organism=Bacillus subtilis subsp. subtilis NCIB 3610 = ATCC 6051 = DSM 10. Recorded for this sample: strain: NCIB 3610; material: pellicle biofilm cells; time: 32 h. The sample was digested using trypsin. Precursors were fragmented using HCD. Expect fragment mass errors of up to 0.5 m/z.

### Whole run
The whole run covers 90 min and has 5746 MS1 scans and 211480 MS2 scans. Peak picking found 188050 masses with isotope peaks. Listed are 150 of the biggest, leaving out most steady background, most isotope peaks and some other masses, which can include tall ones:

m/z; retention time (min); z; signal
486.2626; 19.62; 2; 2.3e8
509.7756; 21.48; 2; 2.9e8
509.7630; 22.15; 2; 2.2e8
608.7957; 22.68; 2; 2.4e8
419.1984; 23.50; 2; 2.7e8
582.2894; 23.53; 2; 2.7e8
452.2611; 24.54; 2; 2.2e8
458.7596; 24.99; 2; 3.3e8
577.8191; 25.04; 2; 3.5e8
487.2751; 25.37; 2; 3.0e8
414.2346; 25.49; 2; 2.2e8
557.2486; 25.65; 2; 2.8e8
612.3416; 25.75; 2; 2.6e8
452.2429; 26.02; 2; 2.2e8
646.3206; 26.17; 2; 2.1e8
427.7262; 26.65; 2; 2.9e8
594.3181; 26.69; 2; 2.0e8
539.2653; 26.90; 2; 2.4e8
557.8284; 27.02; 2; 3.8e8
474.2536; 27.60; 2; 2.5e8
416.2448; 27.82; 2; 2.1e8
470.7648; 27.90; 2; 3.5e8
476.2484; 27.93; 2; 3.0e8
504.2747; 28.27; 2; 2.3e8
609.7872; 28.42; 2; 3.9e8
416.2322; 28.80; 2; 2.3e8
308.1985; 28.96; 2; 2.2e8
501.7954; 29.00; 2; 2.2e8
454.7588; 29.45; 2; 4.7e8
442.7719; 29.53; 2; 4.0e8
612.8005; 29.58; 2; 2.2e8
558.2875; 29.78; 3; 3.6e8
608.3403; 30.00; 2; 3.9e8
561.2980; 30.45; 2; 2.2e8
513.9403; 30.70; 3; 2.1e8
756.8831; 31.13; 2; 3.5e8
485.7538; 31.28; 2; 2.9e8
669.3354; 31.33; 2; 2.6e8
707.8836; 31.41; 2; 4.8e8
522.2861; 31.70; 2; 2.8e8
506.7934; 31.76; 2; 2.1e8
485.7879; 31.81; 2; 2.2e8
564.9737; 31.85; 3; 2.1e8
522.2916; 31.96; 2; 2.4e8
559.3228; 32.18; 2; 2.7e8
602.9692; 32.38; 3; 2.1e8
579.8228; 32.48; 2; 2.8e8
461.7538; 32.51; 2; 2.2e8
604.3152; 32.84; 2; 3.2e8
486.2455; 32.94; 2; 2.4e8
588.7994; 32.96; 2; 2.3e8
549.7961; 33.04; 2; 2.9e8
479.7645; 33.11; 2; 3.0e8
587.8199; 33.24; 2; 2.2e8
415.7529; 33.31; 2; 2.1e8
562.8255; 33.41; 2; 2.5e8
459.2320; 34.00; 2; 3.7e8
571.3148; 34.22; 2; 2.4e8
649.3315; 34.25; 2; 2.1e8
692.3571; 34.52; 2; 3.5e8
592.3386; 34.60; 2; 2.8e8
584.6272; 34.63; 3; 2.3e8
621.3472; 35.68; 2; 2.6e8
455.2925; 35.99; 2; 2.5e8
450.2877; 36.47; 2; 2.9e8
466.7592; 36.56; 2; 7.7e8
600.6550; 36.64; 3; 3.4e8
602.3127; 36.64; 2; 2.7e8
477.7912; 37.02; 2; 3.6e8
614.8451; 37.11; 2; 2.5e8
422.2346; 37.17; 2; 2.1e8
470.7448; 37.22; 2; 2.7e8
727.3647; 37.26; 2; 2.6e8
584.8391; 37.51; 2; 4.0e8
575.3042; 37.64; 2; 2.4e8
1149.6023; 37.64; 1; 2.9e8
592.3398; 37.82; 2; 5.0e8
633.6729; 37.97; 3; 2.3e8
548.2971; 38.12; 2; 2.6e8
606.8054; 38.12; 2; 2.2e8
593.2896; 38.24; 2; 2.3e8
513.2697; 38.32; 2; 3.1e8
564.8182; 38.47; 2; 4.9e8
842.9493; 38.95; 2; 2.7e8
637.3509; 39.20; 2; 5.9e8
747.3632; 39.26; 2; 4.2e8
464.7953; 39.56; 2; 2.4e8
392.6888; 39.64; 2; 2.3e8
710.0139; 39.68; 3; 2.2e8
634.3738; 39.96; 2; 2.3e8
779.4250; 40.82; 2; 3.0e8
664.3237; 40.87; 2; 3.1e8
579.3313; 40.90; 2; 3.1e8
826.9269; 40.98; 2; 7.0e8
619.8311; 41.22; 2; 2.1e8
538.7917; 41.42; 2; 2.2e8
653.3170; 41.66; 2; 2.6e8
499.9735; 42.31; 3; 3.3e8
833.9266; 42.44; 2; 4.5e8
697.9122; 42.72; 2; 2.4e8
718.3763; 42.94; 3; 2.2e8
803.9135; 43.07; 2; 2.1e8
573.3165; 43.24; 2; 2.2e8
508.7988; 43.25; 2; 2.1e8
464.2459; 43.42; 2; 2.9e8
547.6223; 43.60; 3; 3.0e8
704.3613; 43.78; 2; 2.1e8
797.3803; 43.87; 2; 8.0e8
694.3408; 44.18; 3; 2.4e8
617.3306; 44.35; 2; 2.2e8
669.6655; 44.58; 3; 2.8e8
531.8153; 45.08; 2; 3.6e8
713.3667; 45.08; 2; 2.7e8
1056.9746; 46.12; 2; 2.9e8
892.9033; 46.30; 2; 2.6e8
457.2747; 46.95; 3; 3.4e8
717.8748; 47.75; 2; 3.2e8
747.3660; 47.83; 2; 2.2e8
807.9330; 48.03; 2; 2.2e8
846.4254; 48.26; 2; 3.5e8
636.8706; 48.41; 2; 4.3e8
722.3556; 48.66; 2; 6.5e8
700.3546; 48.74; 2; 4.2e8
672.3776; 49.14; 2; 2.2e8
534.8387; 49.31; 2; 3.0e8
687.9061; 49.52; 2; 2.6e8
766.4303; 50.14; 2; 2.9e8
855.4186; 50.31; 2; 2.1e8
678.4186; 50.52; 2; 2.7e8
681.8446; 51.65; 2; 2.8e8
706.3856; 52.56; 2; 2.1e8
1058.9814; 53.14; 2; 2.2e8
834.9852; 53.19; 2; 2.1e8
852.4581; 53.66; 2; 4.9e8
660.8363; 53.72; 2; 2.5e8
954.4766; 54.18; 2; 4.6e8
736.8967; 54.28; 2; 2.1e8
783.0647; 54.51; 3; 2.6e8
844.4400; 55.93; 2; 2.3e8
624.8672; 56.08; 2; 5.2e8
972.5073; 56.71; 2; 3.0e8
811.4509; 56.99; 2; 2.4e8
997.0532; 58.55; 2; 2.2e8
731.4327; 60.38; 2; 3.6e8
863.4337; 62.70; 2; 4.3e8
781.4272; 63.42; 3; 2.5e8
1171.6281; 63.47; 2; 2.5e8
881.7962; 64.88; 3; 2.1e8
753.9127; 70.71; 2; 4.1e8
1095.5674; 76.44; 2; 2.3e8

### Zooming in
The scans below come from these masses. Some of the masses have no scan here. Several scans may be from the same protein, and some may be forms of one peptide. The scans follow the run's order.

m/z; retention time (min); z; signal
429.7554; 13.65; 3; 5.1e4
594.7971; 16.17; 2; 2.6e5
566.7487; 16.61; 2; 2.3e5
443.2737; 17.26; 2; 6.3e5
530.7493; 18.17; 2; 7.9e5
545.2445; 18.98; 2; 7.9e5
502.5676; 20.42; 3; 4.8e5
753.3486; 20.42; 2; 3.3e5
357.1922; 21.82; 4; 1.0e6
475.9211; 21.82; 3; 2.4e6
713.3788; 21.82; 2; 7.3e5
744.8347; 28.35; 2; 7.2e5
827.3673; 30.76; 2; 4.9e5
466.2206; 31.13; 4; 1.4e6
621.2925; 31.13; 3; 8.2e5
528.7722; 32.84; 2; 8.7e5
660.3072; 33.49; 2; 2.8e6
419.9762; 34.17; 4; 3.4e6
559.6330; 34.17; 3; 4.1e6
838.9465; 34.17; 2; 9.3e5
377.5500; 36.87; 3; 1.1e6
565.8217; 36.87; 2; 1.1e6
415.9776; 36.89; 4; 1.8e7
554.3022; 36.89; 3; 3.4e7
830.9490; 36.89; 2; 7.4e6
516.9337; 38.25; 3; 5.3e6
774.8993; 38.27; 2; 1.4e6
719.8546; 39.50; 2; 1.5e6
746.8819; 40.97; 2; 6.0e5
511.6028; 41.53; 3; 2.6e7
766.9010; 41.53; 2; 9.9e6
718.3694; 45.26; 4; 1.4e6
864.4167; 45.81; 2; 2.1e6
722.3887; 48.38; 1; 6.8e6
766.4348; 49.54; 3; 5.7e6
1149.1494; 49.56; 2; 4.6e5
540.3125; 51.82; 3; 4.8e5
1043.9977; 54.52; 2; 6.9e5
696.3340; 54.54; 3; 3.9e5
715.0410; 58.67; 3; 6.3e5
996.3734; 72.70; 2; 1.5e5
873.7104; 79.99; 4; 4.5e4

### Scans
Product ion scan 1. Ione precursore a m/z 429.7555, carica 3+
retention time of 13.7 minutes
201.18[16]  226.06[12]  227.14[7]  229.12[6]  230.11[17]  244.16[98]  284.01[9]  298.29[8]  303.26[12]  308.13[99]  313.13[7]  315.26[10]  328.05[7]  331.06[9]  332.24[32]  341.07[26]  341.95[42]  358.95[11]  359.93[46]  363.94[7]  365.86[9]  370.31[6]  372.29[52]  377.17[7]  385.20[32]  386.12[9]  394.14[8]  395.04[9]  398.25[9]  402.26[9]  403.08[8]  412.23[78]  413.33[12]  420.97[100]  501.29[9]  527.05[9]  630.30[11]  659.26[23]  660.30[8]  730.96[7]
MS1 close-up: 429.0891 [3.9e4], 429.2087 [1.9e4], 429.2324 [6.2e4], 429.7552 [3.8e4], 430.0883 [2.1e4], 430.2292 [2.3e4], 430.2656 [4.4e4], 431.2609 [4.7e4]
Peak annotations: no ion series assigned
Call: unidentified

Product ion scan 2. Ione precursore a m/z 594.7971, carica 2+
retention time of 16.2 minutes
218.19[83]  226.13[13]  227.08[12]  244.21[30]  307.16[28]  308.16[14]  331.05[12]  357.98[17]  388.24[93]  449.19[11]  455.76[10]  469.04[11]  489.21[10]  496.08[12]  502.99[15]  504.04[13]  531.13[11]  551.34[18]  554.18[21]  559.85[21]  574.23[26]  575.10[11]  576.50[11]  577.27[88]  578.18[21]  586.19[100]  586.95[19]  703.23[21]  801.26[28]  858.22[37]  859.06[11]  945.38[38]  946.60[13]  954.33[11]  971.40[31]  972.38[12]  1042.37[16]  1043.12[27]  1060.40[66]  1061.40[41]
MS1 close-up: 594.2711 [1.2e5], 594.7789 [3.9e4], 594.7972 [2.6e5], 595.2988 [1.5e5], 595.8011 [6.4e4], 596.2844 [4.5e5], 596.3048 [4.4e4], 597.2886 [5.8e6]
Peak annotations: y2 218.19 | b2-H2O 226.13 | b2 244.21 | y3 331.05 | b3 357.98 | y4 388.24 | b4-NH3 469.04 | y10^2+ 531.13 | y6 574.23 | y6 isotope 575.10 | prec-H2O^2+ 586.19 | y7 703.23 | b7 801.26 | b8 858.22 | b8 isotope 859.06 | y9 945.38 | b9-NH3 954.33 | b9 971.40 | b9 isotope 972.38 | b10 1042.37 | y10 1060.40 | y10 isotope 1061.40
Call: KDNQEADGLAK 0.99

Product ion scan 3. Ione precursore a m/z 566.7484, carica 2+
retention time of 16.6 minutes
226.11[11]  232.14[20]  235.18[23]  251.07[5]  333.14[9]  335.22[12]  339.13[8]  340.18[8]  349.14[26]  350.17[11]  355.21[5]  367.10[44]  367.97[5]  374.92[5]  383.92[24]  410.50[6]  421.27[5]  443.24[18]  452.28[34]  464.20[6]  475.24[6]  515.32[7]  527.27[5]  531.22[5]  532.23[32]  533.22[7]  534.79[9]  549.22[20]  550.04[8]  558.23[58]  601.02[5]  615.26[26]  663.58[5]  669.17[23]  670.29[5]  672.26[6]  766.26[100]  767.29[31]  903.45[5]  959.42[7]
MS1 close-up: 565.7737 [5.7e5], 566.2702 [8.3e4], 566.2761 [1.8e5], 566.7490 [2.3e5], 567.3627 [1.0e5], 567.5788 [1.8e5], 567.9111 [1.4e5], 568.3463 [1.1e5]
Peak annotations: y2 232.14 | y7^2+ 335.22 | a3 339.13 | b3-H2O 349.14 | b3 367.10 | b3 isotope 367.97 | y8^2+ 383.92 | y9-H2O^2+ 443.24 | y9^2+ 452.28 | b4 464.20 | y5 475.24 | y6-NH3 515.32 | y6 532.23 | y6 isotope 533.22 | y7 669.17 | y7 isotope 670.29 | y8 766.26 | y8 isotope 767.29 | y9 903.45
Call: NDHPHGGGEGR 0.99

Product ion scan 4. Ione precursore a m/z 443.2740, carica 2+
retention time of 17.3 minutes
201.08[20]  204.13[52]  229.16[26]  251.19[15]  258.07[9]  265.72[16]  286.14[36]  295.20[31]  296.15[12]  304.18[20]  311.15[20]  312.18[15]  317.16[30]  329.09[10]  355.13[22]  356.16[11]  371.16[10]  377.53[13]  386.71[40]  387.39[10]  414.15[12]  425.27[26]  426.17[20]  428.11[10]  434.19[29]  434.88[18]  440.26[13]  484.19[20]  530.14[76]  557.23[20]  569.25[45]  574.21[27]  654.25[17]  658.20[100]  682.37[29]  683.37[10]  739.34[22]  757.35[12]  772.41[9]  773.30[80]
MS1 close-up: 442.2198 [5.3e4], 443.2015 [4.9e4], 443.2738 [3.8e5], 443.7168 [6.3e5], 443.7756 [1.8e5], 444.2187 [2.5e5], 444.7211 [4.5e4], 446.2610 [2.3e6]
Peak annotations: y2-NH3 201.08 | y3 317.16 | y7^2+ 386.71 | prec-H2O^2+ 434.19 | b4 440.26 | y5-NH3 557.23 | b5 569.25 | y5 574.21 | b7 739.34 | y7 772.41
Call: LPTKEVAK 0.60

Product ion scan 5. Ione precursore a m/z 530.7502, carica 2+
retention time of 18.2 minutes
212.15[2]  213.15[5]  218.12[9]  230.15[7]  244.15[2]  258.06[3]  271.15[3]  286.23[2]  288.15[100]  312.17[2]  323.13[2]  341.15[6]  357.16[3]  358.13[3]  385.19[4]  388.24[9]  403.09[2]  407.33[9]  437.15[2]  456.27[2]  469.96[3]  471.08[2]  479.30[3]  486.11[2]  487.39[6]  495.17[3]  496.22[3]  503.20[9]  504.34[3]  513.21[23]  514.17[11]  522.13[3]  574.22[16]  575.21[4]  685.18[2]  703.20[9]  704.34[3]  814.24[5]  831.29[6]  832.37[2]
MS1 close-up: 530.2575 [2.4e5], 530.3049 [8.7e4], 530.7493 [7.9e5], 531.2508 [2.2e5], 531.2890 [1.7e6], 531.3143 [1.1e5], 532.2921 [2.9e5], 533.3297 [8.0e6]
Relative to scan 2, the neutral mass is about 128.09 Da lighter. Recurring here: that scan's y2, y4, y6 and y7. Shifted by that mass: that scan's b3 to 230.15 (b2 here).
Peak annotations: b2-H2O 212.15 | b2-NH3 213.15 | y2 218.12 | b2 230.15 | y6^2+ 288.15 | b3-NH3 341.15 | y4 388.24 | y8-H2O^2+ 407.33 | b4-NH3 469.96 | y5-NH3 486.11 | y5 503.20 | y5 isotope 504.34 | y6 574.22 | y6 isotope 575.21 | y7 703.20 | y7 isotope 704.34 | y8 831.29 | y8 isotope 832.37
Call: DNQEADGLAK 0.99

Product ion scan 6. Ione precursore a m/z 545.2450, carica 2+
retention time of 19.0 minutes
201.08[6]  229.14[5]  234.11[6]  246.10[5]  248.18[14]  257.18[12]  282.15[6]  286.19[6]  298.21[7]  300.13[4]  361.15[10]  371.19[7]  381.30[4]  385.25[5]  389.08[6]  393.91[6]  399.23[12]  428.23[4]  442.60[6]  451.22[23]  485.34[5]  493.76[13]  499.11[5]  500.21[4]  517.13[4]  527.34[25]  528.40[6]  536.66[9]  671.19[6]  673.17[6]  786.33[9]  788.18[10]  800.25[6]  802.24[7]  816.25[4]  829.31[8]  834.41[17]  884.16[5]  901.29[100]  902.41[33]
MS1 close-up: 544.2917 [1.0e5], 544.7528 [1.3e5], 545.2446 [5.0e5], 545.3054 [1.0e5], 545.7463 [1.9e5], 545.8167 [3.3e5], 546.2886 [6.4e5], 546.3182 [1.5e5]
Peak annotations: a2 201.08 | b2 229.14 | y3-H2O 286.19 | b3 385.25 | b8^2+ 451.22 | b6 671.19 | b7 786.33 | b8 901.29 | b8 isotope 902.41
Call: LDRNGDDDIG 0.99

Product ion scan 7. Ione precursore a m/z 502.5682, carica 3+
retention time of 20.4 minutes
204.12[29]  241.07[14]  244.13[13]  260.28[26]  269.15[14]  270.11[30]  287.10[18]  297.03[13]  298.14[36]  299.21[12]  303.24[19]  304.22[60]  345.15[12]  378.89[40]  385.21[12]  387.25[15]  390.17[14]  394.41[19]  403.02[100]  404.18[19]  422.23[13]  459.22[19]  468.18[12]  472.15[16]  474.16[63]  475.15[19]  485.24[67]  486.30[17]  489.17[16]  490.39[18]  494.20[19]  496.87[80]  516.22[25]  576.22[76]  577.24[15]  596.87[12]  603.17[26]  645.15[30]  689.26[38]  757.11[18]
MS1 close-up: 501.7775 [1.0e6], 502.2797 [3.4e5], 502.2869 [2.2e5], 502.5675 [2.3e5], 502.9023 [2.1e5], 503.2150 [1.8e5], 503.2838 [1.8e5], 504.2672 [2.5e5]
Peak annotations: a2 or y2-NH3 287.10 | b2-H2O 297.03 | y2 304.22 | y3-H2O or b3-NH3 385.21 | y3 403.02 | y3 isotope 404.18 | y4 474.16 | y4 isotope 475.15 | prec-H2O^3+ 496.87 | y5 603.17 | y11^2+ 689.26
Call: QWSKEDEEAVER 0.99

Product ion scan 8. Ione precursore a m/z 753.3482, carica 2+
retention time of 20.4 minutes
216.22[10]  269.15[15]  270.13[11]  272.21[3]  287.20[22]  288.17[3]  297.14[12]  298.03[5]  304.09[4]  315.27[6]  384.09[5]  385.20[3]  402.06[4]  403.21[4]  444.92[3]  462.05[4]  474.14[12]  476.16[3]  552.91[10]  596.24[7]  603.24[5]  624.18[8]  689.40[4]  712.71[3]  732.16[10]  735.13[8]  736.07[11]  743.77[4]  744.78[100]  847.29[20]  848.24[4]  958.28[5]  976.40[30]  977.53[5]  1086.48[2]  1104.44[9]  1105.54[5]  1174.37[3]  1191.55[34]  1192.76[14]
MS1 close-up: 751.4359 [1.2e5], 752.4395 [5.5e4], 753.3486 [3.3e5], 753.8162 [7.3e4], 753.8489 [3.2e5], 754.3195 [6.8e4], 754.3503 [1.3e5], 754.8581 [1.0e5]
Same neutral mass as scan 7, at another charge and at about the same time. The peaks in common include scan 7's y2, y4, y5 and y11^2+.
Peak annotations: a2 or y2-NH3 287.20 | b2-H2O 297.14 | y2 304.09 | b2 315.27 | b3-H2O 384.09 | b3 402.06 | y4 474.14 | y9^2+ 552.91 | y10^2+ 596.24 | y5 603.24 | y11^2+ 689.40 | y6 732.16 | y7 847.29 | y7 isotope 848.24 | y8-H2O 958.28 | y8 976.40 | y8 isotope 977.53 | y9 1104.44 | y9 isotope 1105.54 | y10 1191.55
Call: QWSKEDEEAVER 0.99

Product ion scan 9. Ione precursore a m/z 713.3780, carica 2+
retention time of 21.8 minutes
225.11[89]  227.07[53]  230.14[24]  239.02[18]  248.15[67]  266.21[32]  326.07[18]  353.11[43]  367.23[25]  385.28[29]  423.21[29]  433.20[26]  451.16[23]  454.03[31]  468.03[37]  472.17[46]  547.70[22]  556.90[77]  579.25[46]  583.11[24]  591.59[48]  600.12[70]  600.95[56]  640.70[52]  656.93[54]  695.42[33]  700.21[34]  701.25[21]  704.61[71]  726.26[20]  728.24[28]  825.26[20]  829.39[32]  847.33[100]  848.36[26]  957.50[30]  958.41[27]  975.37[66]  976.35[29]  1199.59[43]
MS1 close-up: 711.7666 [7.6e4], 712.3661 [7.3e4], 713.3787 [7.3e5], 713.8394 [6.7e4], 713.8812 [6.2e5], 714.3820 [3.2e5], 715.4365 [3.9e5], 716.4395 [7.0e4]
Peak annotations: b2 227.07 | y2-H2O 230.14 | y2 248.15 | y3 385.28 | a4 423.21 | b4-H2O 433.20 | b4 451.16 | y4 472.17 | y9-H2O^2+ 547.70 | y9^2+ 556.90 | b5 579.25 | y5-H2O 583.11 | y10^2+ 600.12 | y11^2+ 656.93 | y6 700.21 | prec-H2O^2+ 704.61 | b6 726.26 | b7 825.26 | y7 847.33 | y7 isotope 848.36 | y8 975.37 | y8 isotope 976.35 | y10 1199.59
Call: ILSHQFVESHTK 0.99

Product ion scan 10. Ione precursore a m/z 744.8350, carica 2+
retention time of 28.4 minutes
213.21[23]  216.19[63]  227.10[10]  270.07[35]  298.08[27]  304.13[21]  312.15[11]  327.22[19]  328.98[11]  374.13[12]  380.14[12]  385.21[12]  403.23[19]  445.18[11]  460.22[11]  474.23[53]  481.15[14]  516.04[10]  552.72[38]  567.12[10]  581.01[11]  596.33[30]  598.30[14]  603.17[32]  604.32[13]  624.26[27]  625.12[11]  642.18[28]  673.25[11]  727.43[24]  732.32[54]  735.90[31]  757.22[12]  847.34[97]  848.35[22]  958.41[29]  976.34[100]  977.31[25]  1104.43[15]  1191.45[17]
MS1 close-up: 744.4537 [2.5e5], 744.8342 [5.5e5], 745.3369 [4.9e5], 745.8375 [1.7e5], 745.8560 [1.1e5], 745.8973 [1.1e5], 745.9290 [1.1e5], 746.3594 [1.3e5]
Against scan 8, the neutral mass is about 17.03 Da lighter. The peaks in common include that scan's y5, y6, y7, y8, y9, y9^2+, y10 and y10^2+. Moved by the same mass: scan 8's b2 to 298.08.
Peak annotations: a2 270.07 | b2 298.08 | y2 304.13 | b3 or y3-H2O 385.21 | y3 403.23 | y4 474.23 | y9^2+ 552.72 | y10^2+ 596.33 | y5 603.17 | y5 isotope 604.32 | b5-H2O 624.26 | b5-H2O isotope 625.12 | b5 642.18 | y6 732.32 | prec-H2O^2+ 735.90 | b6 757.22 | y7 847.34 | y7 isotope 848.35 | y8-H2O 958.41 | y8 976.34 | y8 isotope 977.31 | y9 1104.43 | y10 1191.45
Call: (-17.03)-QWSKEDEEAVER 0.99

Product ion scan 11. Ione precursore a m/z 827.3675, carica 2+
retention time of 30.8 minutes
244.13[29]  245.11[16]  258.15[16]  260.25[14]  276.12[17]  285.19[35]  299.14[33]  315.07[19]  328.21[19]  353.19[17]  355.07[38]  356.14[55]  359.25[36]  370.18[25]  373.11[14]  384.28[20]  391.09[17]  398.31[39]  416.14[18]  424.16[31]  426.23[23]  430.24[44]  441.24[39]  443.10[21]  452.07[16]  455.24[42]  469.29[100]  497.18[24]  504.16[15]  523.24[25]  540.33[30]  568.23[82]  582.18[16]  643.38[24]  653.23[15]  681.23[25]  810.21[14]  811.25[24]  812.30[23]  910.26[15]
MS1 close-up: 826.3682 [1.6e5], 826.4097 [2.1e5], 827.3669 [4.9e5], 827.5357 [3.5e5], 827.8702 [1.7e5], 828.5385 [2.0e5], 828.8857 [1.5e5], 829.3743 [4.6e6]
Peak annotations: b3 244.13 | y2-H2O 258.15 | y2 276.12 | b4-NH3 355.07 | y3-H2O 373.11 | y3 391.09 | b5-NH3 426.23 | b5 443.10 | y4 504.16 | y7 811.25 | y8 910.26
Call: GDAQAGDEVGSYIDEK 0.90

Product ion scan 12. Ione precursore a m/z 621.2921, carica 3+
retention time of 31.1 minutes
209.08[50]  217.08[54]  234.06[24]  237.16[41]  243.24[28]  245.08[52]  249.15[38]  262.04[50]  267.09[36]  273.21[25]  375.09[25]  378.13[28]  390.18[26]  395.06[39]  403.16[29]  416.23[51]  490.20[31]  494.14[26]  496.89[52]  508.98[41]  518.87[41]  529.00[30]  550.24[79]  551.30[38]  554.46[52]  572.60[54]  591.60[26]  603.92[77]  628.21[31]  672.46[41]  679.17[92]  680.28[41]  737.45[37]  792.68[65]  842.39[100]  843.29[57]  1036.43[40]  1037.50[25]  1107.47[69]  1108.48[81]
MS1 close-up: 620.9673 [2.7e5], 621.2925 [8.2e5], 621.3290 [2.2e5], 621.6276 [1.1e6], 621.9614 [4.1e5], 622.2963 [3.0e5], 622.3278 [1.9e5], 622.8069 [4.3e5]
Peak annotations: a2 234.06 | b2-NH3 245.08 | b2 262.04 | b6^2+ 378.13 | b3 390.18 | y3 403.16 | y7^2+ 490.20 | y8^2+ 518.87 | y4 550.24 | y4 isotope 551.30 | y9^2+ 554.46 | y14^3+ 572.60 | y10^2+ 603.92 | y11^2+ 672.46 | y5 679.17 | y5 isotope 680.28 | y6 842.39 | y6 isotope 843.29 | y8 1036.43 | y8 isotope 1037.50 | y9 1107.47
Call: FNQEHVAGHYEFLDR 0.99

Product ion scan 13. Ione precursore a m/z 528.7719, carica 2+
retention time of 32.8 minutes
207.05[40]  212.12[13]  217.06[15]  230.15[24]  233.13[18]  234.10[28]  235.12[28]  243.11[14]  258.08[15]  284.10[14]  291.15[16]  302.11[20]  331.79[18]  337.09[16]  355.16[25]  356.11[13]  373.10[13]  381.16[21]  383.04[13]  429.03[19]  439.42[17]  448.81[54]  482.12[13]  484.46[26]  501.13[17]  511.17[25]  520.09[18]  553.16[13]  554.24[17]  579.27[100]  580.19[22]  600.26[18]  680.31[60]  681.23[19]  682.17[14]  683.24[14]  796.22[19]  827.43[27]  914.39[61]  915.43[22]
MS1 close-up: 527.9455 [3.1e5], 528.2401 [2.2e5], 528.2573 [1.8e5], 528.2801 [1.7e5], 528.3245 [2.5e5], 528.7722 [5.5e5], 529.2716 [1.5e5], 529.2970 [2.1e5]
Peak annotations: b3-H2O 212.12 | y2-NH3 217.06 | b3 230.15 | y2 234.10 | y3 381.16 | y8-H2O^2+ 448.81 | y4 482.12 | y5 579.27 | y5 isotope 580.19 | y6 680.31 | y6 isotope 681.23 | y7 827.43 | y8 914.39 | y8 isotope 915.43
Call: AASFTPTFSK 0.99

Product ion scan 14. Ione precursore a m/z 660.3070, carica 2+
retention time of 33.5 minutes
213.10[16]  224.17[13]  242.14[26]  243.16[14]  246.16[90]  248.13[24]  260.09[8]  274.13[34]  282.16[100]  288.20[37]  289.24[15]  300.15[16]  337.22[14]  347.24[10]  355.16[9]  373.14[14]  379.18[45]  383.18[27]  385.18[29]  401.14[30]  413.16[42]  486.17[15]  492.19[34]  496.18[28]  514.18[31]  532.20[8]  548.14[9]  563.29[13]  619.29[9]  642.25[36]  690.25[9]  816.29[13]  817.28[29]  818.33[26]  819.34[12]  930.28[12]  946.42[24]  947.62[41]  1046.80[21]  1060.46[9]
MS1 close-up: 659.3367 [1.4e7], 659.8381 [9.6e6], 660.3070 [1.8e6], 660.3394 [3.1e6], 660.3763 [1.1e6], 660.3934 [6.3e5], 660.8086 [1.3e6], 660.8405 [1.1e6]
Peak annotations: y2 213.10 | a2 246.16 | b2 274.13 | y3-H2O 282.16 | y3 300.15 | b3-H2O 355.16 | b3 373.14 | y4-H2O 383.18 | y4 401.14 | y5 548.14 | y6 619.29 | y7 690.25 | y8 819.34 | y9 947.62
Call: C(+57.02)IVQEAAFTSHG 0.99

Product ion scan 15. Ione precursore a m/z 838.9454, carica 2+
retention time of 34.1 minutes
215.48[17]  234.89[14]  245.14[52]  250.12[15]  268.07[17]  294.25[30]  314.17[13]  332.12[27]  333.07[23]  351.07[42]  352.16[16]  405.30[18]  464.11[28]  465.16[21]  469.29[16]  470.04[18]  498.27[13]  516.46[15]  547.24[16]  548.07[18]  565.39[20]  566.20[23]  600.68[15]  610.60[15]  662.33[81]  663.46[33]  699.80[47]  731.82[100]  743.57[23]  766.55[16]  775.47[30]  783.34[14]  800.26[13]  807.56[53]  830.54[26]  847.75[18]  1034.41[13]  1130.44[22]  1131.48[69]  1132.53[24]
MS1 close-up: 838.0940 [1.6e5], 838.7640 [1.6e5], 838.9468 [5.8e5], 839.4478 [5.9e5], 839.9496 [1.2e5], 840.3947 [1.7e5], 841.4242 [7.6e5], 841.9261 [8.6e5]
Peak annotations: y2 294.25 | y3 351.07 | y4 464.11 | b5 547.24 | y5 565.39 | y6 662.33 | y6 isotope 663.46 | y13^2+ 731.82 | y8 847.75 | y10 1130.44
Call: KSPM(+15.99)SPWGKPTLGFK 0.99

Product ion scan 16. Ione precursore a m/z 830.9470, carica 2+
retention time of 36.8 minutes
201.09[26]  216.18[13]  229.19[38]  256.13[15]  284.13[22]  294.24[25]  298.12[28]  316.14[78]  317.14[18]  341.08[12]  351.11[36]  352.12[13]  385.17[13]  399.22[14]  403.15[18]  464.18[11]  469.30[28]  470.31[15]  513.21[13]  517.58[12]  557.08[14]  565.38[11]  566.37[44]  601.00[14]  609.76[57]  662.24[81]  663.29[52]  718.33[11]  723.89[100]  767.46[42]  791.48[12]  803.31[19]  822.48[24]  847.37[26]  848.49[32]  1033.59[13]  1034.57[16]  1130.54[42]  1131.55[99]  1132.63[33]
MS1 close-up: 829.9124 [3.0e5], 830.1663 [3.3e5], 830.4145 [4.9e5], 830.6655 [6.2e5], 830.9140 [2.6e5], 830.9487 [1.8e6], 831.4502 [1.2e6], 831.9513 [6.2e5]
Relative to scan 15, this peptide measures about 16.00 Da lighter. The peaks in common include scan 15's y2, y3, y4, y5, y6, y8 and y10.
Peak annotations: b2 216.18 | y2 294.24 | y3 351.11 | y4 464.18 | b5-H2O 513.21 | y9^2+ 517.58 | y5 565.38 | y11^2+ 609.76 | y6 662.24 | y8 847.37 | y9 1033.59 | y10 1130.54
Call: KSPMSPWGKPTLGFK 0.99

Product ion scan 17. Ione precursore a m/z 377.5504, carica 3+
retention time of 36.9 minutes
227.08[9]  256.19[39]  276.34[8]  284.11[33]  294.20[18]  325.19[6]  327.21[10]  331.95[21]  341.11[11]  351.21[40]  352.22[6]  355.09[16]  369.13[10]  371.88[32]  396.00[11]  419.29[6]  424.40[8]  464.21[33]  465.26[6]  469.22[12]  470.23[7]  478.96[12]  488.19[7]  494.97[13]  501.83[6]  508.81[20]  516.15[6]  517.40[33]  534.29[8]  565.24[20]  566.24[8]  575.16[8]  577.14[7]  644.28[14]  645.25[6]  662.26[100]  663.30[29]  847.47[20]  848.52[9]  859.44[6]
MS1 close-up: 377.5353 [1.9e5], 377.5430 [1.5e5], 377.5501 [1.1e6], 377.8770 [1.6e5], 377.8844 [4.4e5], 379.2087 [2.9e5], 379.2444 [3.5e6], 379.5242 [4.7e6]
Relative to scan 16, this peptide measures about 530.25 Da lighter. The two peak together, so the shorter may have broken off the longer in the ion source. Recurring here: that scan's y2, y3, y4, y5, y6, y8 and y9^2+.
Peak annotations: a2 256.19 | b2 284.11 | y2 294.20 | b6-H2O^2+ 325.19 | y6^2+ 331.95 | b3 341.11 | y3 351.21 | y3 isotope 352.22 | prec-H2O^3+ 371.88 | y7^2+ 396.00 | b8^2+ 419.29 | y8^2+ 424.40 | y4 464.21 | y4 isotope 465.26 | b4 469.22 | y9^2+ 517.40 | y5 565.24 | y6 662.26 | y6 isotope 663.30 | y8 847.47 | y8 isotope 848.52
Call: PWGKPTLGFK 0.99

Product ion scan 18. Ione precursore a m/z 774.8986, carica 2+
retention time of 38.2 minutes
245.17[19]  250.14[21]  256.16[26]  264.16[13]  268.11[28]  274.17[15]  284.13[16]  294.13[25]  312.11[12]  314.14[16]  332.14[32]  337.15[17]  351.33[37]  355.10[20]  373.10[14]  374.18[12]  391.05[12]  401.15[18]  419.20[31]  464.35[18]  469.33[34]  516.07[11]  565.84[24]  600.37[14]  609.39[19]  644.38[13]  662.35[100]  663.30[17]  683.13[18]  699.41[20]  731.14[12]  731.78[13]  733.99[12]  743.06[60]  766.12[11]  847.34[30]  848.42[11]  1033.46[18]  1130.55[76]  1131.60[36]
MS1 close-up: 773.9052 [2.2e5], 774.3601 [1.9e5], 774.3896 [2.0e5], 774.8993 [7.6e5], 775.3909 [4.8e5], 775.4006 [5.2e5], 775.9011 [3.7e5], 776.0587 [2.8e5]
Relative to scan 15, this peptide measures about 128.09 Da lighter. The peaks in common include that scan's y2, y3, y4, y6, y8 and y10. Moved by the same mass: scan 15's b5 to 419.20 (b4 here).
Peak annotations: y2 294.13 | b3-H2O 314.14 | b3 332.14 | y3 351.33 | a4 391.05 | b4-H2O 401.15 | b4 419.20 | y4 464.35 | b5 516.07 | y10^2+ 565.84 | y11^2+ 609.39 | y6-H2O 644.38 | y6 662.35 | y6 isotope 663.30 | y12^2+ 683.13 | prec-H2O^2+ 766.12 | y8 847.34 | y8 isotope 848.42 | y9 1033.46 | y10 1130.55 | y10 isotope 1131.60
Call: SPM(+15.99)SPWGKPTLGFK 0.99

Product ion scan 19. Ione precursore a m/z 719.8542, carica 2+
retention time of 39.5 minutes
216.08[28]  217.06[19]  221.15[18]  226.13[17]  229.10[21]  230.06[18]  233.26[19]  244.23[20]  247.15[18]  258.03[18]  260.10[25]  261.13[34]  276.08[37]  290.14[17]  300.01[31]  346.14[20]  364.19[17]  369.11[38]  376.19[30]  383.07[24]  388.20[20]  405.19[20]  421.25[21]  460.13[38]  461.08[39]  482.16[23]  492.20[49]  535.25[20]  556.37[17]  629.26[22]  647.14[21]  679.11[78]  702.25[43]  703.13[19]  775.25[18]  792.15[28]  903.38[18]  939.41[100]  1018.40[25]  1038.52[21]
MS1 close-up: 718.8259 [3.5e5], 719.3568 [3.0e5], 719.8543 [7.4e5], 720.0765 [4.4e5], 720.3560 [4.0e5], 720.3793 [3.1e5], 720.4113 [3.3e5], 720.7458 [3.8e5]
Peak annotations: b3 300.01 | y3-H2O 346.14 | y3 364.19 | b4-H2O 383.07 | y4 421.25 | b5-H2O 482.16 | y5 535.25 | b6-H2O 629.26 | b6 647.14 | y7 679.11 | y8-NH3 775.25 | y8 792.15 | y9 939.41 | b10 1018.40 | y10 1038.52
Call: GEITVFIGSNGC(+57.02)GK 0.99

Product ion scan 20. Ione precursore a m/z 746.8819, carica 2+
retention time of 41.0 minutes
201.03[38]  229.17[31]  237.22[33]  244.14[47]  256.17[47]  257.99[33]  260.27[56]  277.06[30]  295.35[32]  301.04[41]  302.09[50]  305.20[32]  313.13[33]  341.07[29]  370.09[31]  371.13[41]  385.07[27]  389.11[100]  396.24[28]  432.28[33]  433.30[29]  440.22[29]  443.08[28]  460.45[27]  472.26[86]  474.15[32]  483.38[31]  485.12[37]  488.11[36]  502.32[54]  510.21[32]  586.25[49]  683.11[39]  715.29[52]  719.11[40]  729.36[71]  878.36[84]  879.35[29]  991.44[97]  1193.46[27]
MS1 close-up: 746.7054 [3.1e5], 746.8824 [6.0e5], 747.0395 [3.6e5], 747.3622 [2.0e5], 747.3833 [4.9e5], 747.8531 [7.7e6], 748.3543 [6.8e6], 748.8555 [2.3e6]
Peak annotations: b3-H2O 256.17 | y2 260.27 | b4-H2O 371.13 | b4 389.11 | y4 472.26 | b5 502.32 | y5 586.25 | y6 715.29 | y7 878.36 | y7 isotope 879.35 | y8 991.44
Call: SSVDILYENPDIK 0.99

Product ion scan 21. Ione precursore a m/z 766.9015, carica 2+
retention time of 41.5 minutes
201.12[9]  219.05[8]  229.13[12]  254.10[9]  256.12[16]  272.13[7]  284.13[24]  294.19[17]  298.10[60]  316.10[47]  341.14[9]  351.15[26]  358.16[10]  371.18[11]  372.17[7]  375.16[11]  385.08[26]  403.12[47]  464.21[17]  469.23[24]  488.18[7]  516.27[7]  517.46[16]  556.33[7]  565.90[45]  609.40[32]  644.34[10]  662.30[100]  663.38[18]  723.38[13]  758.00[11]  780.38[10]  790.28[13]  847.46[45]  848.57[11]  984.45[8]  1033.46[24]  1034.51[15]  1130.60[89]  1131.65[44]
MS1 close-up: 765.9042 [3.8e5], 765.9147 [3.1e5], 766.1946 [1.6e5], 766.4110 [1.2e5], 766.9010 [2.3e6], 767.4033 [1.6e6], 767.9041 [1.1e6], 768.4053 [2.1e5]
Relative to scan 18, this peptide measures about 15.99 Da lighter. Recurring here: that scan's y3, y4, y6, y8, y9, y10, y10^2+ and y11^2+. Moved by the same mass: scan 18's b3 to 316.10, b4 to 403.12.
Peak annotations: y2 294.19 | b3-H2O 298.10 | b3 316.10 | y3 351.15 | a4 375.16 | b4-H2O 385.08 | b4 403.12 | y4 464.21 | y9^2+ 517.46 | y10^2+ 565.90 | y11^2+ 609.40 | y6-H2O 644.34 | y6 662.30 | y6 isotope 663.38 | y13^2+ 723.38 | prec-H2O^2+ 758.00 | y8 847.46 | y8 isotope 848.57 | y9 1033.46 | y9 isotope 1034.51 | y10 1130.60 | y10 isotope 1131.65
Call: SPMSPWGKPTLGFK 0.99

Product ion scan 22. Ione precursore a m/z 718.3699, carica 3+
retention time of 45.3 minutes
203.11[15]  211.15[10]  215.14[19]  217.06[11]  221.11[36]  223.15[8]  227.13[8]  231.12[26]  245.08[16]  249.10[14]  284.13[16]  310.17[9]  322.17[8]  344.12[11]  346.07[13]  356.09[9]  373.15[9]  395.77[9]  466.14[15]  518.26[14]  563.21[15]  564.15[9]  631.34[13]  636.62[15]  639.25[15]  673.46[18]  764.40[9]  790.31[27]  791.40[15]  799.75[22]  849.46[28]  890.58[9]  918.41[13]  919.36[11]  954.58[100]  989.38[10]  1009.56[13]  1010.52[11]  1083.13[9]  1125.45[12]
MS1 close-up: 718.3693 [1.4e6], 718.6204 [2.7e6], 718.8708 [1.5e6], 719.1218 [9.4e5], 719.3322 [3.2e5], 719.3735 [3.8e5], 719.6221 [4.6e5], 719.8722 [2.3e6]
Peak annotations: no ion series assigned
Call: not identified

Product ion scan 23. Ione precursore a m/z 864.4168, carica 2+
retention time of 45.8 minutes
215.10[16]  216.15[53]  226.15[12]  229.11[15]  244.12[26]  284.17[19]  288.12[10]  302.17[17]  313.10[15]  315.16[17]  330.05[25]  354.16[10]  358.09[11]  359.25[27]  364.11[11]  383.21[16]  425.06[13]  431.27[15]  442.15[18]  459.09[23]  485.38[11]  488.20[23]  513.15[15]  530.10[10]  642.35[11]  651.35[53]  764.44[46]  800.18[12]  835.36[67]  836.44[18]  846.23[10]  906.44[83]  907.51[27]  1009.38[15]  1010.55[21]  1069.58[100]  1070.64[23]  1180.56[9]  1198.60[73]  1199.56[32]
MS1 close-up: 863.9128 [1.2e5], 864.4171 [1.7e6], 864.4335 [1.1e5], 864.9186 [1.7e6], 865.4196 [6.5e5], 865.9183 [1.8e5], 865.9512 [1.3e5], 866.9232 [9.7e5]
Peak annotations: b2 216.15 | y2 288.12 | a3 302.17 | b3-NH3 313.10 | b3 330.05 | y3 359.25 | a4 431.27 | b4-NH3 442.15 | b4 459.09 | y4 488.20 | b5-NH3 513.15 | b5 530.10 | b6-NH3 642.35 | y5 651.35 | y6 764.44 | y7 835.36 | y7 isotope 836.44 | y8 906.44 | y8 isotope 907.51 | y9 1069.58 | y9 isotope 1070.64 | y10-H2O 1180.56 | y10 1198.60 | y10 isotope 1199.56
Call: TNNEAEYAALYEAIR 0.99

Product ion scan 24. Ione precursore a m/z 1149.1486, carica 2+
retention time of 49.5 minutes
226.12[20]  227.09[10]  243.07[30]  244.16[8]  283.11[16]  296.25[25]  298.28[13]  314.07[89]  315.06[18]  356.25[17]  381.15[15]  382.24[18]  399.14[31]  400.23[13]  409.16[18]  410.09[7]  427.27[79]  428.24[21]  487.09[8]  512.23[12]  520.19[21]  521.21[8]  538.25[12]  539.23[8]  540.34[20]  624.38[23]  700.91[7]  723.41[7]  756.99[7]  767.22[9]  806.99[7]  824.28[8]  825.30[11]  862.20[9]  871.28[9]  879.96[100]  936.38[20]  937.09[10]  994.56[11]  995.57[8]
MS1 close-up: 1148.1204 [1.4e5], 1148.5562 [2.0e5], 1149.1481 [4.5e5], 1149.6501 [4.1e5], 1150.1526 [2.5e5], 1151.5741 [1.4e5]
Peak annotations: b2-NH3 226.12 | b2 243.07 | b3-H2O 296.25 | b3 314.07 | a4 399.14 | b4-H2O 409.16 | b4 427.27 | b4 isotope 428.24 | y4 487.09 | a5 512.23 | b5 540.34 | y5 624.38 | y6 723.41 | y17^2+ 879.96 | y9 994.56 | y9 isotope 995.57
Call: ELAILPQGPSAPEGLTVHQLVK 0.99

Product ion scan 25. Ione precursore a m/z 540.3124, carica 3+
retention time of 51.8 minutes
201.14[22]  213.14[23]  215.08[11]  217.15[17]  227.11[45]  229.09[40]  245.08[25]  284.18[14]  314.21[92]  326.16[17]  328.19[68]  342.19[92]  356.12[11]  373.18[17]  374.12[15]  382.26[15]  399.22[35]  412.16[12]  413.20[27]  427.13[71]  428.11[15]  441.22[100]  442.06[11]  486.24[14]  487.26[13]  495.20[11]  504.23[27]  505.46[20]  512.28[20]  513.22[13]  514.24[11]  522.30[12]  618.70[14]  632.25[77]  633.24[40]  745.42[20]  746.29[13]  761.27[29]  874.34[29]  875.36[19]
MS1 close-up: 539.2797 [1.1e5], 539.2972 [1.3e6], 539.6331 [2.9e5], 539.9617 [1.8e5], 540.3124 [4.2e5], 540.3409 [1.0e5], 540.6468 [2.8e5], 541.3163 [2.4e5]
Peak annotations: y7^2+ 373.18 | y4-H2O 486.24 | y4 504.23 | y6 or b6 632.25 | y7 745.42 | b7 761.27 | b8 874.34 | b8 isotope 875.36
Call: GTTKPFELIGAPFIK 0.90

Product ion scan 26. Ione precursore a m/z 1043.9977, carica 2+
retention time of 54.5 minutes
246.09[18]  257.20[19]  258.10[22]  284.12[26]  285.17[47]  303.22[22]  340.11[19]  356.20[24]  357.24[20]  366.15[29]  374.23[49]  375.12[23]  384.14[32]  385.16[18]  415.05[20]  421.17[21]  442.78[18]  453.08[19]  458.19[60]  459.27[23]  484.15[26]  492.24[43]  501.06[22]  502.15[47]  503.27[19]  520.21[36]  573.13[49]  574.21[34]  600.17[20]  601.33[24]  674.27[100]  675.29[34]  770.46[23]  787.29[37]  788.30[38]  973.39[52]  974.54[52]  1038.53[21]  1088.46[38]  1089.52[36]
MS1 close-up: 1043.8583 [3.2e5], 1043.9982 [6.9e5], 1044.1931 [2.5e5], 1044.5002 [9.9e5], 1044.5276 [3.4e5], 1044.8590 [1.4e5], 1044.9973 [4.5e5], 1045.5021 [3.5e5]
Peak annotations: y2 246.09 | b4 303.22 | y3 374.23 | b5-H2O 384.14 | y4-H2O 484.15 | y4 502.15 | y4 isotope 503.27 | y5 573.13 | y10-H2O^2+ 600.17 | y6 674.27 | y6 isotope 675.29 | y7 787.29 | y8 973.39 | y9 1088.46
Call: GTGSVSFFSEDWLTAQQAR 0.99

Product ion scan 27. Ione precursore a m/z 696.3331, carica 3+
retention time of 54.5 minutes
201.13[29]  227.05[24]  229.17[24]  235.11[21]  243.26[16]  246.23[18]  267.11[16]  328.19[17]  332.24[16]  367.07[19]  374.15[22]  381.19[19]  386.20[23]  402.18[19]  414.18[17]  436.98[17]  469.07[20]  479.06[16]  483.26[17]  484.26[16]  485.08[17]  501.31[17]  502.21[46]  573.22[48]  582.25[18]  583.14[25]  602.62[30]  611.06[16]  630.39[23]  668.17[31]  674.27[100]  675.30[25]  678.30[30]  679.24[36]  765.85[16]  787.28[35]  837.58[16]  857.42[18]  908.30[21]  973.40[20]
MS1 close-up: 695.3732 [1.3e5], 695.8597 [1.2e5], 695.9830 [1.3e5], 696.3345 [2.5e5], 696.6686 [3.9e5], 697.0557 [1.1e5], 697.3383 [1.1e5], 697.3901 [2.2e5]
Same neutral mass as scan 26, at another charge and at about the same time. Shared peaks include that scan's y2, y3, y4, y5, y6, y7 and y8.
Peak annotations: y2 246.23 | y3 374.15 | b5 402.18 | y4 502.21 | y5 573.22 | y6 674.27 | y6 isotope 675.30 | y7 787.28 | b16^2+ 857.42 | y8 973.40
Call: GTGSVSFFSEDWLTAQQAR 0.90

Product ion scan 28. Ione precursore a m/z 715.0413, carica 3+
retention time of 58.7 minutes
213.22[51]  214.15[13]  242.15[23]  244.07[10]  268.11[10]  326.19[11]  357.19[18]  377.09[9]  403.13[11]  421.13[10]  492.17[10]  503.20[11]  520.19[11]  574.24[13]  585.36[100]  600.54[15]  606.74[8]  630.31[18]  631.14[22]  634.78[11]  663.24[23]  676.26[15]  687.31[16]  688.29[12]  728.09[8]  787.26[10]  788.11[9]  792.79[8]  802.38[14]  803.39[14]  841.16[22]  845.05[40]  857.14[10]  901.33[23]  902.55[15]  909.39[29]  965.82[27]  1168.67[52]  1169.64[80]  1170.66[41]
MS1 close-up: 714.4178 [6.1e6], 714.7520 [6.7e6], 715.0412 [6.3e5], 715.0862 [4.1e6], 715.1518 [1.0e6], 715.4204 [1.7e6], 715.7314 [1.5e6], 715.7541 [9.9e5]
Peak annotations: a4 403.13 | y9^2+ 520.19 | b11-H2O^2+ 600.54 | y6 676.26 | y13^2+ 728.09 | y14^2+ 792.79 | b15-H2O^2+ 802.38 | y15^2+ 857.14
Call: STELEETLNSLHLPGVTFR 0.75

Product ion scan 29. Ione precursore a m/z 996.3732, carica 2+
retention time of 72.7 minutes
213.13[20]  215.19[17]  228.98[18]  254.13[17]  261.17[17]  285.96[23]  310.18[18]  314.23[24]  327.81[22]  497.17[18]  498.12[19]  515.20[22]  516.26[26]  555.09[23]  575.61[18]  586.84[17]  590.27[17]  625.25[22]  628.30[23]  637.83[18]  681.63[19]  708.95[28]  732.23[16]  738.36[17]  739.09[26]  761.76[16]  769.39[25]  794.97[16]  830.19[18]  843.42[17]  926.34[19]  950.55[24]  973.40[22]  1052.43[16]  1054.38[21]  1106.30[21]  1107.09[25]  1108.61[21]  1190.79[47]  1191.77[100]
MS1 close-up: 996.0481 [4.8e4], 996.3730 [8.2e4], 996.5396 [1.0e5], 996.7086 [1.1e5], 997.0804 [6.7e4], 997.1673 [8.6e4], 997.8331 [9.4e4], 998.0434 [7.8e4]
Peak annotations: no ion series assigned
Call: no reliable match

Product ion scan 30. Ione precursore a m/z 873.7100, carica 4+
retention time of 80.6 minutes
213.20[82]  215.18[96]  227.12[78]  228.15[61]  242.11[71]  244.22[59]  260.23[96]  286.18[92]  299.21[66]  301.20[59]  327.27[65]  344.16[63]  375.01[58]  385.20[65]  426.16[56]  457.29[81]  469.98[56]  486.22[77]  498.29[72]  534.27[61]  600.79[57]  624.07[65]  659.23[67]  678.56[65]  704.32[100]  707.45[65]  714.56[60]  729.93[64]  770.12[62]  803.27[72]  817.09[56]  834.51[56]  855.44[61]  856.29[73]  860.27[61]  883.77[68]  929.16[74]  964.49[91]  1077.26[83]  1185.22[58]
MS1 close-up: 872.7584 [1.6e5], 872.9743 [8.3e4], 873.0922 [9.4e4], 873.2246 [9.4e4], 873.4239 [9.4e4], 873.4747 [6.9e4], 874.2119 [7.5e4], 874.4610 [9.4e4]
Peak annotations: no ion series assigned
Call: no peptide assigned

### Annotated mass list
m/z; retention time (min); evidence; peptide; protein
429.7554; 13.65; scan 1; unknown; -
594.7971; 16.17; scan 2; KDNQEADGLAK; ypeP
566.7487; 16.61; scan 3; NDHPHGGGEGR; rplB
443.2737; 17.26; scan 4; LPTKEVAK (uncertain); yusV, if the peptide is right
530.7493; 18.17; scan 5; DNQEADGLAK; ypeP
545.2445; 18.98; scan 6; LDRNGDDDIG; ypeP
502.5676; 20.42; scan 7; QWSKEDEEAVER; yusV
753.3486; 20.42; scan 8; QWSKEDEEAVER; yusV
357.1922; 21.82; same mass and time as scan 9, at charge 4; ILSHQFVESHTK; ypeP
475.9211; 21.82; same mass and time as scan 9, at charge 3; ILSHQFVESHTK; ypeP
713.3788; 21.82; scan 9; ILSHQFVESHTK; ypeP
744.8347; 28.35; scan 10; (-17.03)-QWSKEDEEAVER; yusV
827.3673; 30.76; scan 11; GDAQAGDEVGSYIDEK; namZ
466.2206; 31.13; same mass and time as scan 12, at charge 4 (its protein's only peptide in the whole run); FNQEHVAGHYEFLDR; yjpA (rests on one peptide)
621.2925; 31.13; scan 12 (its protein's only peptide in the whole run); FNQEHVAGHYEFLDR; yjpA (rests on one peptide)
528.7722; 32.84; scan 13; AASFTPTFSK; namZ
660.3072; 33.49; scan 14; C(+57.02)IVQEAAFTSHG; yusV
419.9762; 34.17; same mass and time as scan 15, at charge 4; KSPM(+15.99)SPWGKPTLGFK; rplB
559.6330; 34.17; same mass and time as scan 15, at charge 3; KSPM(+15.99)SPWGKPTLGFK; rplB
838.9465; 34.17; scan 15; KSPM(+15.99)SPWGKPTLGFK; rplB
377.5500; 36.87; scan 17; PWGKPTLGFK; rplB
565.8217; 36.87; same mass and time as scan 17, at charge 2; PWGKPTLGFK; rplB
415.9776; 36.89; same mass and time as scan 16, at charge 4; KSPMSPWGKPTLGFK; rplB
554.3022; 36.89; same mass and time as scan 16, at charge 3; KSPMSPWGKPTLGFK; rplB
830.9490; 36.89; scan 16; KSPMSPWGKPTLGFK; rplB
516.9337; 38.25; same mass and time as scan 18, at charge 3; SPM(+15.99)SPWGKPTLGFK; rplB
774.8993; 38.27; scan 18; SPM(+15.99)SPWGKPTLGFK; rplB
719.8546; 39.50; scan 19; GEITVFIGSNGC(+57.02)GK; yusV
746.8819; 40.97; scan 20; SSVDILYENPDIK; namZ
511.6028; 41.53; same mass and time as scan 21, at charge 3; SPMSPWGKPTLGFK; rplB
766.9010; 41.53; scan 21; SPMSPWGKPTLGFK; rplB
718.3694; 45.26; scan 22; unknown; -
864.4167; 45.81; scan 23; TNNEAEYAALYEAIR; ypeP
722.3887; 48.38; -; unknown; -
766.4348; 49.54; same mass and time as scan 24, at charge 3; ELAILPQGPSAPEGLTVHQLVK; yusV
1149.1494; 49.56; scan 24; ELAILPQGPSAPEGLTVHQLVK; yusV
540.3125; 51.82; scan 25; GTTKPFELIGAPFIK; namZ
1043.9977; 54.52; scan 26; GTGSVSFFSEDWLTAQQAR; ypeP
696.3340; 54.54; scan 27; GTGSVSFFSEDWLTAQQAR; ypeP
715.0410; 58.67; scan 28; STELEETLNSLHLPGVTFR (uncertain); namZ, if the peptide is right
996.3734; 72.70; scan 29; unknown; -
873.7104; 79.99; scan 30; unknown; -

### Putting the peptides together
- Scans 2, 5, 6, 9, 23, 26 and 27: 6 peptides of Uncharacterized protein YpeP (ypeP, P54164). These scans cover residues 13-31, 117-131, 193-203 and 205-226 of its 226 residues.
- Scans 3, 15, 16, 17, 18 and 21: 4 peptides of Large ribosomal subunit protein uL2 (rplB, P42919). These scans cover residues 228-238 and 244-258 of its 277 residues.
- Scans 7, 8, 10, 14, 19 and 24: 4 peptides of Probable siderophore transport system ATP-binding protein YusV (yusV, O32188). These scans cover residues 31-44, 80-101, 113-124 and 264-275 of its 275 residues. Scan 4 may belong here too.
- Scans 11, 13, 20 and 25: 4 peptides of Peptidoglycan beta-N-acetylmuramidase NamZ (namZ, P40407). These scans cover residues 72-84, 97-112, 280-294 and 314-323 of its 414 residues. Scan 28 may belong here too.